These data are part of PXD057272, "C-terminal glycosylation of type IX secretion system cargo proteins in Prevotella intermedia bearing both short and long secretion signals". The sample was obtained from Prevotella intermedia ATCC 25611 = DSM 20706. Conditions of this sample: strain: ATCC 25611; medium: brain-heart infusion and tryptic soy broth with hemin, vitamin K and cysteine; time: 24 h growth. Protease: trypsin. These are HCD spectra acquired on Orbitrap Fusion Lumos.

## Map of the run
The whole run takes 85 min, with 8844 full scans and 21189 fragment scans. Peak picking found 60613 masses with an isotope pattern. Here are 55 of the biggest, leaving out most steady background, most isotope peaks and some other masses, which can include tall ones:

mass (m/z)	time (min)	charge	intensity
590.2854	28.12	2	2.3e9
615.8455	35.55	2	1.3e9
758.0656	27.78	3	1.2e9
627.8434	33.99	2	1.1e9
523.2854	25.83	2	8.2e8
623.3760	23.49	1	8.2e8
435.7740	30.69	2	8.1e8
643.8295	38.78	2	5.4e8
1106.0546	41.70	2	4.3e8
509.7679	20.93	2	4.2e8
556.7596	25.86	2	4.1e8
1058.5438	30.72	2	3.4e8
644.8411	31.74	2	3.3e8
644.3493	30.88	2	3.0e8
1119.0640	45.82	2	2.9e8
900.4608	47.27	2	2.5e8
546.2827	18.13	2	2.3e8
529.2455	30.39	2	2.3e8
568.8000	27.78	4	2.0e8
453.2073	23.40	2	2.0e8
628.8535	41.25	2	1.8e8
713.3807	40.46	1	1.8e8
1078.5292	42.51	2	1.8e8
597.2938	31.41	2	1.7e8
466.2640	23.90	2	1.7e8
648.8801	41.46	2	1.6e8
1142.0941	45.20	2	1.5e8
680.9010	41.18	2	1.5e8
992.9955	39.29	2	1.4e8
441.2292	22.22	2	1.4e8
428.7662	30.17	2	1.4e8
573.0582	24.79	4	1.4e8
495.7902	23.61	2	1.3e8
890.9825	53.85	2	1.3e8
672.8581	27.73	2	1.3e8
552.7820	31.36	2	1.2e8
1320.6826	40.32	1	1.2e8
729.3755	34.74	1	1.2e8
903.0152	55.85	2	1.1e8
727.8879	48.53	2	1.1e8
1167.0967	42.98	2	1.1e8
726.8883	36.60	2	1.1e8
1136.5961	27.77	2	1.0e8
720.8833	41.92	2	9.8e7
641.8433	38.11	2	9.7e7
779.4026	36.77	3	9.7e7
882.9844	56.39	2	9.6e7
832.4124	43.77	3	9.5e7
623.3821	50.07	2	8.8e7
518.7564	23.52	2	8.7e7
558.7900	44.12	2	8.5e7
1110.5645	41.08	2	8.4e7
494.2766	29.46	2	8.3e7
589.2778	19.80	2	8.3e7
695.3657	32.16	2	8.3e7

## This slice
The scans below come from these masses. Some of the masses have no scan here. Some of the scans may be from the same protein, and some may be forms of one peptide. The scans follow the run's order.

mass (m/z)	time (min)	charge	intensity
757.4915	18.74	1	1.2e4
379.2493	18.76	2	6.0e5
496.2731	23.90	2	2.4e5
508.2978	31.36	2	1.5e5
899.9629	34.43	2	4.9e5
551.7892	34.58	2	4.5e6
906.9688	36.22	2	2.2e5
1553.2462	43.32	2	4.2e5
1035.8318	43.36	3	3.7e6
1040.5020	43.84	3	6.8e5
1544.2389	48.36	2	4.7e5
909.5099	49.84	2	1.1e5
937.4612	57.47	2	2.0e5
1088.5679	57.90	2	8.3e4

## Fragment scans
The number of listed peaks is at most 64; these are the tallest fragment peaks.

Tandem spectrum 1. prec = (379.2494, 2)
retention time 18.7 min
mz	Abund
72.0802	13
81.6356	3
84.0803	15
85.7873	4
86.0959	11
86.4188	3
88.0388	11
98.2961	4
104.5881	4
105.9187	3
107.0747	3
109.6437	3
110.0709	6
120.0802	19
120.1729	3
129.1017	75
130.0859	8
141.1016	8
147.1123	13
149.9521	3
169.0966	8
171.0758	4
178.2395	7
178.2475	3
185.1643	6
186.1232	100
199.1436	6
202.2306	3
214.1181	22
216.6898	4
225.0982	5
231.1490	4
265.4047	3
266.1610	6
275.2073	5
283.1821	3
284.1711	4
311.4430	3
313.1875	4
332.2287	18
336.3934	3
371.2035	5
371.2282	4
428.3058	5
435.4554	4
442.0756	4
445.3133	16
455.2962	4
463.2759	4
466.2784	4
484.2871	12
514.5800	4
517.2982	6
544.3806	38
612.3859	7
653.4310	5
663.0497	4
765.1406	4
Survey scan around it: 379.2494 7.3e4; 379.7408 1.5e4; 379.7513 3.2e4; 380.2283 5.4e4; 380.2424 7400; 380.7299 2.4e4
What each peak is: 72.0802 [immonium V], 84.0803 [immonium K-17], 86.0959 [immonium L/I], 129.1017 [y(1)-18], 130.0859 [y(1)-17], 147.1123 [y(1)], 186.1232 [a(2)], 199.1436 [internal VV], 214.1181 [b(2)], 275.2073 [y(2)], 313.1875 [b(3)], 332.2287 [y(3)], 445.3133 [y(4)], 544.3806 [y(5)]
Potential peptides:
  NVVIGKK | very high, 98%
From: Chaperonin GroEL (groL, A0A246EU22)

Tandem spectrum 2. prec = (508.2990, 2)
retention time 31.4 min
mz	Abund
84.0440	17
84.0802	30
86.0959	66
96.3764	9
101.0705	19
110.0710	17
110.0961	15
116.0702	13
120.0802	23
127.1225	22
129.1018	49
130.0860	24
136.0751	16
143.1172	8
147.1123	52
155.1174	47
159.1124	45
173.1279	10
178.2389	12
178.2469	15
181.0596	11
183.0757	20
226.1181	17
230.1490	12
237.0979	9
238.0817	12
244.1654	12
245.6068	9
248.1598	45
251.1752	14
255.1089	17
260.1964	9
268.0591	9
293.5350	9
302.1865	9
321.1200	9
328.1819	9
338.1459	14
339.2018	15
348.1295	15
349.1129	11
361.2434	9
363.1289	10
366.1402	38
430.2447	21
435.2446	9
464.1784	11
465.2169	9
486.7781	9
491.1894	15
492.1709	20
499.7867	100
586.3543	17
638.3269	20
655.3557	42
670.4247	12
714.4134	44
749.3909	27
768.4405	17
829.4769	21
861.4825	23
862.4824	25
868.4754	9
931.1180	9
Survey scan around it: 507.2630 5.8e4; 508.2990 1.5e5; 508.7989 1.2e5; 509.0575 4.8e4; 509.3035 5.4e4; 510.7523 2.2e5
What each peak is: 84.0440 [immonium Q-17], 84.0802 [immonium K-17], 86.0959 [immonium L/I], 101.0705 [immonium Q], 120.0802 [immonium F], 127.1225 [a(1)], 129.1018 [y(1)-18], 130.0860 [y(1)-17], 147.1123 [y(1)], 155.1174 [b(1)], 226.1181 [internal PQ], 230.1490 [y(2)-18], 248.1598 [y(2)], 302.1865 [b(2)], 328.1819 [b(6)^2+], 339.2018 [internal PQI], 361.2434 [y(3)], 430.2447 [b(4)], 435.2446 [b(8)^2+], 499.7867 [p-17^2+], 586.3543 [y(5)], 638.3269 [b(6)-17], 655.3557 [b(6)], 714.4134 [y(7)], 768.4405 [b(7)], 861.4825 [y(8)], 862.4824 [y(8) isotope]
Potential peptides:
  [Delta:H(2)C(2)]-KFGAPQITK | high, 90%
From: Chaperonin GroEL (groL, A0A246EU22)

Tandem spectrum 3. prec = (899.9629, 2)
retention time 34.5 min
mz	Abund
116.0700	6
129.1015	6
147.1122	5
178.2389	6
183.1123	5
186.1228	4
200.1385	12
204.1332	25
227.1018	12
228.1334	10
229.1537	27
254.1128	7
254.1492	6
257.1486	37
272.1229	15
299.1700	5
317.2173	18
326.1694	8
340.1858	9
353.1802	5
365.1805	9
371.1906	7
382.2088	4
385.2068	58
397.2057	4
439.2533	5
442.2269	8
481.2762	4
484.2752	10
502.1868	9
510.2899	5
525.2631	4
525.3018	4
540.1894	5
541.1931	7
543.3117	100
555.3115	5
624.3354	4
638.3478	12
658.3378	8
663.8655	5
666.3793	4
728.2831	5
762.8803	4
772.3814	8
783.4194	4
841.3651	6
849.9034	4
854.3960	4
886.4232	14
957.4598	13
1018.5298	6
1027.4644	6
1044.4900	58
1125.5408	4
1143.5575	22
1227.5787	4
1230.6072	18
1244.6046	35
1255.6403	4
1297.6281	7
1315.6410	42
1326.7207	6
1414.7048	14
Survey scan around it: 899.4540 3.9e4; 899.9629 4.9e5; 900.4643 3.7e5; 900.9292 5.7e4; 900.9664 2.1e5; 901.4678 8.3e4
What each peak is: 129.1015 [y(1)-18], 147.1122 [y(1)], 186.1228 [y(2)-18], 200.1385 [internal QV-28], 204.1332 [y(2)], 227.1018 [internal PE], 228.1334 [internal QV], 229.1537 [a(2)], 254.1128 [internal E[Methyl]Q-18], 257.1486 [b(2)], 272.1229 [internal E[Methyl]Q], 299.1700 [internal QVA], 317.2173 [y(3)], 340.1858 [internal PEI], 353.1802 [internal E[Methyl]QV-18], 371.1906 [internal E[Methyl]QV], 385.2068 [b(3)], 397.2057 [internal PEIG], 442.2269 [internal E[Methyl]QVA], 484.2752 [b(4)], 525.3018 [y(5)-18], 543.3117 [y(5)], 555.3115 [b(5)], 638.3478 [b(6)-18], 658.3378 [y(6)], 762.8803 [y(15)-18^2+], 772.3814 [y(7)], 886.4232 [y(8)], 957.4598 [y(9)], 1027.4644 [y(10)-17], 1044.4900 [y(10)], 1125.5408 [y(11)-18], 1143.5575 [y(11)], 1227.5787 [y(12)-17], 1244.6046 [y(12)], 1297.6281 [y(13)-18], 1315.6410 [y(13)], 1414.7048 [y(14)]
Potential peptides:
  IE[Methyl]QVATVSANNDPEIGK | high, 90%
From: Chaperonin GroEL (groL, A0A246EU22)

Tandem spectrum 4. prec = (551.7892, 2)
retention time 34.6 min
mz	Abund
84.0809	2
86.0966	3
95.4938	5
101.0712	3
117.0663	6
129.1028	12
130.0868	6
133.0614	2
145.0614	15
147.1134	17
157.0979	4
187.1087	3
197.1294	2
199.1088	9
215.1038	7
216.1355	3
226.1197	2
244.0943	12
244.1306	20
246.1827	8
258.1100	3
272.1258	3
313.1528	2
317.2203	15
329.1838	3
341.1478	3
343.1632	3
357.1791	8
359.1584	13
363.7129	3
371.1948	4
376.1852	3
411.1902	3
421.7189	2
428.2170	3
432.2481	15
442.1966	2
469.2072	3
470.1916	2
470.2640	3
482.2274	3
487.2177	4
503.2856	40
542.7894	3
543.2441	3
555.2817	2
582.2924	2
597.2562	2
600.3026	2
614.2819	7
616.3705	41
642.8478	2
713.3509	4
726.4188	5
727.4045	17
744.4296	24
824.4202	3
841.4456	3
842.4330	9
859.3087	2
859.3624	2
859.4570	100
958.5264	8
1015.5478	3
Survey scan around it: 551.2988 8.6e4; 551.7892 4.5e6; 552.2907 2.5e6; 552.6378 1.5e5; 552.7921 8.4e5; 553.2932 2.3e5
What each peak is: 84.0809 [immonium K-17], 86.0966 [immonium L/I], 101.0712 [immonium Q], 117.0663 [a(2)], 129.1028 [y(1)-18], 130.0868 [y(1)-17], 145.0614 [b(2)], 147.1134 [y(1)], 157.0979 [internal GV], 187.1087 [internal VD-28], 215.1038 [internal VD], 216.1355 [a(3)], 226.1197 [b(3)-18], 244.0943 [internal DQ], 244.1306 [b(3)], 246.1827 [y(2)], 258.1100 [internal ADA], 272.1258 [internal GVD], 317.2203 [y(3)], 341.1478 [b(4)-18], 343.1632 [internal VDQ], 357.1791 [internal DQL], 359.1584 [b(4)], 363.7129 [y(7)-18^2+], 371.1948 [internal LADA], 421.7189 [y(8)-17^2+], 428.2170 [internal DQLA], 432.2481 [y(4)], 469.2072 [b(5)-18], 470.1916 [b(5)-17], 487.2177 [b(5)], 503.2856 [y(5)], 542.7894 [p-18^2+], 582.2924 [b(6)-18], 600.3026 [b(6)], 616.3705 [y(6)], 726.4188 [y(7)-18], 727.4045 [y(7)-17], 744.4296 [y(7)], 841.4456 [y(8)-18], 842.4330 [y(8)-17], 859.4570 [y(8)], 958.5264 [y(9)], 1015.5478 [y(10)]
Potential peptides:
  SGVDQLADAVK | very high, 99%
From: Chaperonin GroEL (groL, A0A246EU22)

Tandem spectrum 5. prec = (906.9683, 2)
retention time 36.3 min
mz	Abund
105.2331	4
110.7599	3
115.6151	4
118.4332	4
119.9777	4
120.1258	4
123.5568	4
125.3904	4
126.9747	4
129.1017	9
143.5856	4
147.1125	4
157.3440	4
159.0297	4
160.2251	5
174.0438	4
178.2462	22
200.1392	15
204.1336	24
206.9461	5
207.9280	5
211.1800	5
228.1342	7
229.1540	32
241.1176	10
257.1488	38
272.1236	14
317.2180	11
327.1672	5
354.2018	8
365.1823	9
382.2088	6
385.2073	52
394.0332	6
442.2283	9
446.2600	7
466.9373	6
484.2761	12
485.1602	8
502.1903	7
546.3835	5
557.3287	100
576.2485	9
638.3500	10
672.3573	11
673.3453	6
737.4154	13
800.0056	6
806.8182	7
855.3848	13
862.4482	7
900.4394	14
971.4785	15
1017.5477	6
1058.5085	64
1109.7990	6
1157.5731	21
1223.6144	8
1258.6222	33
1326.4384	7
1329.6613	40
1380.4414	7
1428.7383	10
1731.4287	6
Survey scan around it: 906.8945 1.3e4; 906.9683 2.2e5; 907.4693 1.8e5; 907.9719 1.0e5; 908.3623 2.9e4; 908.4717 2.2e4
Compared with scan 3, the neutral mass is about 14.01 Da heavier. Shared peaks include scan 3's b(2), b(3), b(4), y(1), y(2) and y(3). Moved by the same mass: that scan's y(5) to 557.3287, y(6) to 672.3573, y(8) to 900.4394, y(9) to 971.4785, y(10) to 1058.5085.
What each peak is: 129.1017 [y(1)-18], 147.1125 [y(1)], 200.1392 [internal QV-28], 204.1336 [y(2)], 228.1342 [internal QV], 229.1540 [a(2)], 241.1176 [internal PE[Methyl]], 257.1488 [b(2)], 272.1236 [internal E[Methyl]Q], 317.2180 [y(3)], 354.2018 [internal PE[Methyl]I], 385.2073 [b(3)], 442.2283 [internal E[Methyl]QVA], 484.2761 [b(4)], 557.3287 [y(5)], 638.3500 [b(6)-18], 672.3573 [y(6)], 737.4154 [b(7)-18], 900.4394 [y(8)], 971.4785 [y(9)], 1058.5085 [y(10)], 1157.5731 [y(11)], 1258.6222 [y(12)], 1329.6613 [y(13)], 1428.7383 [y(14)]
Potential peptides:
  IE[Methyl]QVATVSANNDPE[Methyl]IGK | high, 85%
From: Chaperonin GroEL (groL, A0A246EU22)

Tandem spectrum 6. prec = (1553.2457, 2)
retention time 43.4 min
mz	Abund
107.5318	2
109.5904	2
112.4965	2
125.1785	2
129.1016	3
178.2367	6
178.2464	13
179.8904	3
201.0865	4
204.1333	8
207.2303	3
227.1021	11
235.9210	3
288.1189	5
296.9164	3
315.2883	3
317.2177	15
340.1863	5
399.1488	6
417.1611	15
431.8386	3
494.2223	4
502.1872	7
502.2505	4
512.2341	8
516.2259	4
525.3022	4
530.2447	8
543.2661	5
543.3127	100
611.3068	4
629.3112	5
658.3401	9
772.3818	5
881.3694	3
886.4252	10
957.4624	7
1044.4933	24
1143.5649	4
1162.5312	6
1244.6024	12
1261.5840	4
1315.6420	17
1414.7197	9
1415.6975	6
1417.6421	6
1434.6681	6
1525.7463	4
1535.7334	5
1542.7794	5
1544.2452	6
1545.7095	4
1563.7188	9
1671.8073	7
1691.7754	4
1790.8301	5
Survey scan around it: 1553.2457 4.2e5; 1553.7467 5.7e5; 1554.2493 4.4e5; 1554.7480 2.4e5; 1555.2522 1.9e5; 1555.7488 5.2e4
Against scan 3, this peptide measures about 1306.57 Da heavier. The peaks in common include that scan's y(7), y(8), y(9), y(10), y(11), y(12), y(13) and y(14). Moved by the same mass: scan 3's b(2) to 1563.7188 (b(14) here), b(3) to 1691.7754 (b(15) here), b(4) to 1790.8301 (b(16) here).
What each peak is: 129.1016 [y(1)-18], 201.0865 [internal AE], 204.1333 [y(2)], 227.1021 [internal PE], 288.1189 [b(3)], 317.2177 [y(3)], 340.1863 [internal PEI], 399.1488 [b(4)-18], 417.1611 [b(4)], 502.2505 [a(5)], 512.2341 [b(5)-18], 525.3022 [y(5)-18], 530.2447 [b(5)], 543.3127 [y(5)], 611.3068 [b(6)-18], 629.3112 [b(6)], 658.3401 [y(6)], 772.3818 [y(7)], 886.4252 [y(8)], 957.4624 [y(9)], 1044.4933 [y(10)], 1143.5649 [y(11)], 1244.6024 [y(12)], 1315.6420 [y(13)], 1414.7197 [y(14)], 1417.6421 [b(13)-17], 1434.6681 [b(13)], 1525.7463 [y(15)-17], 1542.7794 [y(15)], 1544.2452 [p-18^2+], 1545.7095 [b(14)-18], 1563.7188 [b(14)], 1671.8073 [y(16)], 1691.7754 [b(15)], 1790.8301 [b(16)]
Potential peptides:
  ESAEIVGDNYDKIEQVATVSANNDPEIGK | very high, 99%
From: Chaperonin GroEL (groL, A0A246EU22)

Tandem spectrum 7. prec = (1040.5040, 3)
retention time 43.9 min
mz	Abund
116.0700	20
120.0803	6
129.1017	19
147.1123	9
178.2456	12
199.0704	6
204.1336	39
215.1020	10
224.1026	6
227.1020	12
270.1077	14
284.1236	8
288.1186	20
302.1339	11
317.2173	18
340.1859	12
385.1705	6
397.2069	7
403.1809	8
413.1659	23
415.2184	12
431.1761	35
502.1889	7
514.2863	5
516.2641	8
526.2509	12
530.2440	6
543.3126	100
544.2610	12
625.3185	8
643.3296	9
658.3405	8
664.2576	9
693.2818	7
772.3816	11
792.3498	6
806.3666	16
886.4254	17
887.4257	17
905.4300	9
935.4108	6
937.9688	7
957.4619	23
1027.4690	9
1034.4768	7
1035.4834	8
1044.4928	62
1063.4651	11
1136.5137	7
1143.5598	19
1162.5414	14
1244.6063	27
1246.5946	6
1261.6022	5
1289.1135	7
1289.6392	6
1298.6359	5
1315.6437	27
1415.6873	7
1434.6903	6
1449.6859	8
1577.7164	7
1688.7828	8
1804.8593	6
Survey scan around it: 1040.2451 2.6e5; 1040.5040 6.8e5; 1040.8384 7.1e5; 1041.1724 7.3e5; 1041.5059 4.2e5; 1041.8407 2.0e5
Against scan 6, the neutral mass is about 14.01 Da heavier. Recurring here: that scan's y(6), y(7), y(8), y(9), y(10), y(11), y(12) and y(13). Moved by the same mass: that scan's b(4) to 431.1761, b(5) to 544.2610, b(6) to 643.3296, b(14) to 1577.7164, b(16) to 1804.8593.
What each peak is: 129.1017 [y(1)-18], 147.1123 [y(1)], 199.0704 [b(2)-18], 204.1336 [y(2)], 215.1020 [internal AE[Methyl]], 227.1020 [internal PE], 270.1077 [b(3)-18], 284.1236 [internal SAE[Methyl]-18], 288.1186 [b(3)], 302.1339 [internal SAE[Methyl]], 317.2173 [y(3)], 340.1859 [internal PEI], 397.2069 [internal PEIG], 403.1809 [a(4)], 413.1659 [b(4)-18], 415.2184 [internal SAE[Methyl]I], 431.1761 [b(4)], 516.2641 [a(5)], 526.2509 [b(5)-18], 543.3126 [y(5)], 544.2610 [b(5)], 625.3185 [b(6)-18], 643.3296 [b(6)], 658.3405 [y(6)], 772.3816 [y(7)], 886.4254 [y(8)], 887.4257 [y(8) isotope], 957.4619 [y(9)], 1027.4690 [y(10)-17], 1044.4928 [y(10)], 1143.5598 [y(11)], 1244.6063 [y(12)], 1315.6437 [y(13)], 1449.6859 [b(27)-18^2+], 1577.7164 [b(14)], 1804.8593 [b(16)]
Potential peptides:
  ESAE[Methyl]IVGDNYDKIEQVATVSANNDPEIGK | high, 85%
From: Chaperonin GroEL (groL, A0A246EU22)

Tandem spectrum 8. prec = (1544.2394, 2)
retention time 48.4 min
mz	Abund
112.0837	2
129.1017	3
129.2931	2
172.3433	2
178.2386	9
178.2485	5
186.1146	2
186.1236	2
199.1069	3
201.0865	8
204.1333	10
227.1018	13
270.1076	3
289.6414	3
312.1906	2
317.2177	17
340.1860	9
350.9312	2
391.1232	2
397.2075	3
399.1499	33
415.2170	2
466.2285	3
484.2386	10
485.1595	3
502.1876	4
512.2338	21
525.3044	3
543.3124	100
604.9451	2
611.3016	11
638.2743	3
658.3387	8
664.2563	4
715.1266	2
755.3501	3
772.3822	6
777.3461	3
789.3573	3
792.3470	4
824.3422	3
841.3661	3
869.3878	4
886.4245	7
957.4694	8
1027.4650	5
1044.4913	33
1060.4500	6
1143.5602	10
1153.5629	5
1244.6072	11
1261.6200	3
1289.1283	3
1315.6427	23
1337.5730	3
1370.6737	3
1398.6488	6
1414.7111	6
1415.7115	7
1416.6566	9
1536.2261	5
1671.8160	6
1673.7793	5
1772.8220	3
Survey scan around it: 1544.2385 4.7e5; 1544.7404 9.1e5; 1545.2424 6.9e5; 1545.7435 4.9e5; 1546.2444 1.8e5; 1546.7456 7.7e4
Against scan 6, this peptide measures about 18.01 Da lighter. The peaks in common include that scan's y(8), y(9), y(10), y(11), y(12), y(13), y(14) and y(16). Shifted by that mass: that scan's b(3) to 270.1076, b(4) to 399.1499, b(5) to 512.2338, b(6) to 611.3016, b(13) to 1416.6566.
What each peak is: 129.1017 [y(1)-18], 186.1236 [y(2)-18], 199.1069 [internal PE-28], 201.0865 [internal AE], 204.1333 [y(2)], 227.1018 [internal PE], 270.1076 [b(3)], 317.2177 [y(3)], 340.1860 [internal PEI], 397.2075 [internal PEIG], 399.1499 [b(4)], 484.2386 [a(5)], 512.2338 [b(5)], 525.3044 [y(5)-18], 543.3124 [y(5)], 611.3016 [b(6)], 658.3387 [y(6)], 755.3501 [y(7)-17], 772.3822 [y(7)], 886.4245 [y(8)], 957.4694 [y(9)], 1027.4650 [y(10)-17], 1044.4913 [y(10)], 1060.4500 [b(10)], 1143.5602 [y(11)], 1244.6072 [y(12)], 1315.6427 [y(13)], 1398.6488 [b(13)-18], 1414.7111 [y(14)], 1415.7115 [y(14) isotope], 1416.6566 [b(13)], 1671.8160 [y(16)], 1772.8220 [b(16)]
Potential peptides:
  [Glu->pyro-Glu]-ESAEIVGDNYDKIEQVATVSANNDPEIGK | moderate, 70%
From: Chaperonin GroEL (groL, A0A246EU22), if the peptide is right

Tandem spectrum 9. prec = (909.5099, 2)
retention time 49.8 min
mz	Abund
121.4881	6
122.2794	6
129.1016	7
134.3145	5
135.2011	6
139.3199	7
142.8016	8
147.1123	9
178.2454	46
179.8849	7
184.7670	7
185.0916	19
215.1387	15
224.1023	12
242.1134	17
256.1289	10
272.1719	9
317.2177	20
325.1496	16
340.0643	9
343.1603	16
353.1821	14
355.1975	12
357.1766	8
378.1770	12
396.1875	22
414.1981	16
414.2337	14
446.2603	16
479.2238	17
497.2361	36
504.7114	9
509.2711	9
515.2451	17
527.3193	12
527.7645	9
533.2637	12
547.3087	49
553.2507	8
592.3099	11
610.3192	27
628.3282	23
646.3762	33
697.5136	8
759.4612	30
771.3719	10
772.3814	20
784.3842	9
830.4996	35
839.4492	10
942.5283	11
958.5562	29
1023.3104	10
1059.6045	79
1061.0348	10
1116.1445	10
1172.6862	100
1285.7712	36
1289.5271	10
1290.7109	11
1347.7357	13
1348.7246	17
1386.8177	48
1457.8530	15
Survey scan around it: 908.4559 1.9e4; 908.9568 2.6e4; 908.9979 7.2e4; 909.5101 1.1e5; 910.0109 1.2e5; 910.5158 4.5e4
What each peak is: 129.1016 [y(1)-18], 147.1123 [y(1)], 215.1387 [internal TI], 242.1134 [b(3)-18], 317.2177 [y(3)], 343.1603 [b(4)-18], 414.1981 [b(5)-18], 414.2337 [internal LTQA], 446.2603 [y(4)], 515.2451 [b(6)-18], 547.3087 [y(5)], 628.3282 [b(7)-18], 646.3762 [y(6)], 759.4612 [y(7)], 830.4996 [y(8)], 958.5562 [y(9)], 1059.6045 [y(10)], 1172.6862 [y(11)], 1285.7712 [y(12)], 1386.8177 [y(13)], 1457.8530 [y(14)]
Potential peptides:
  GTTTATILTQAIVTEGLK | very high, 99%
From: Chaperonin GroEL (groL, A0A246EU22)

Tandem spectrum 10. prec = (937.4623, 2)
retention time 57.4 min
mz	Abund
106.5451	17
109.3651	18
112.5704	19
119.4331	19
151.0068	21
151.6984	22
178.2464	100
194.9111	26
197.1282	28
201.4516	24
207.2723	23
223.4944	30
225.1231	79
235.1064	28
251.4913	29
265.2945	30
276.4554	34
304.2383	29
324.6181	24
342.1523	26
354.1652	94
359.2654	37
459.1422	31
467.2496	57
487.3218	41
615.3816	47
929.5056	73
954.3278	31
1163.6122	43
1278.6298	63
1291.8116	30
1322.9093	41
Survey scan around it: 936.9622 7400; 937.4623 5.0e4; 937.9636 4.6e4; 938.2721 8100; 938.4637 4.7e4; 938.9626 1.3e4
What each peak is: 197.1282 [a(2)], 225.1231 [b(2)], 235.1064 [internal SF], 354.1652 [b(3)], 359.2654 [y(3)], 467.2496 [b(4)], 487.3218 [y(4)], 615.3816 [y(6)], 929.5056 [y(9)], 1163.6122 [y(11)], 1278.6298 [y(12)]
Potential peptides:
  [Glu->pyro-Glu]-EIELEDSFENAGAQLVK | moderate, 75%
From: Chaperonin GroEL (groL, A0A246EU22), if the peptide is right

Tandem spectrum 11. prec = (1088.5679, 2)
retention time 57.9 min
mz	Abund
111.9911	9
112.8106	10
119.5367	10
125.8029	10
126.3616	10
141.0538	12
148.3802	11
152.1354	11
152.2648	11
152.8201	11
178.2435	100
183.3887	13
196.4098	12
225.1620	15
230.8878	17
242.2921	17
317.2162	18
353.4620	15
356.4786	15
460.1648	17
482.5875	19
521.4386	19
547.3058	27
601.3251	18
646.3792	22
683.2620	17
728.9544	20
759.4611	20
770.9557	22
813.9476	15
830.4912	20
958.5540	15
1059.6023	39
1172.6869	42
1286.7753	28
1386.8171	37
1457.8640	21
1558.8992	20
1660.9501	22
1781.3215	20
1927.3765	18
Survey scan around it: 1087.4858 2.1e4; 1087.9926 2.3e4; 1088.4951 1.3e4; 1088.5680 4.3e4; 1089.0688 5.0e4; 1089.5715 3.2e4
Compared with scan 9, this peptide measures about 358.12 Da heavier. Shared peaks include scan 9's y(6), y(7), y(8), y(9), y(10), y(11), y(13) and y(14).
What each peak is: 317.2162 [y(3)], 547.3058 [y(5)], 646.3792 [y(6)], 759.4611 [y(7)], 770.9557 [y(15)-18^2+], 830.4912 [y(8)], 958.5540 [y(9)], 1059.6023 [y(10)], 1172.6869 [y(11)], 1386.8171 [y(13)], 1457.8640 [y(14)], 1558.8992 [y(15)]
Potential peptides:
  DAGDGTTTATILTQAIVTEGLK | very high, 99%
From: Chaperonin GroEL (groL, A0A246EU22)

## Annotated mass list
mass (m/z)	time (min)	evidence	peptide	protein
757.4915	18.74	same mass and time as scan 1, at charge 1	NVVIGKK	groL
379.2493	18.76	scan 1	NVVIGKK	groL
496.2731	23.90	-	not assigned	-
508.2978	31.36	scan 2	[Delta:H(2)C(2)]-KFGAPQITK	groL
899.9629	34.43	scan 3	IE[Methyl]QVATVSANNDPEIGK	groL
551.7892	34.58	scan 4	SGVDQLADAVK	groL
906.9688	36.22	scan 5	IE[Methyl]QVATVSANNDPE[Methyl]IGK	groL
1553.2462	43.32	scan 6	ESAEIVGDNYDKIEQVATVSANNDPEIGK	groL
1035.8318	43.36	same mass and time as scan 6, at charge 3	ESAEIVGDNYDKIEQVATVSANNDPEIGK	groL
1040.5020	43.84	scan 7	ESAE[Methyl]IVGDNYDKIEQVATVSANNDPEIGK	groL
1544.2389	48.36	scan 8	[Glu->pyro-Glu]-ESAEIVGDNYDKIEQVATVSANNDPEIGK (uncertain)	groL, if the peptide is right
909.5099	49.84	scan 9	GTTTATILTQAIVTEGLK	groL
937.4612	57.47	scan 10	[Glu->pyro-Glu]-EIELEDSFENAGAQLVK (uncertain)	groL, if the peptide is right
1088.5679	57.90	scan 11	DAGDGTTTATILTQAIVTEGLK	groL

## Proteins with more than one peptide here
- Scans 1, 2, 3, 4, 5, 6, 7, 9 and 11: 7 peptides of Chaperonin GroEL (groL, A0A246EU22). These scans cover residues 17-27, 36-50, 83-104 and 132-160 of its 541 residues. Scans 8 and 10 may belong here too.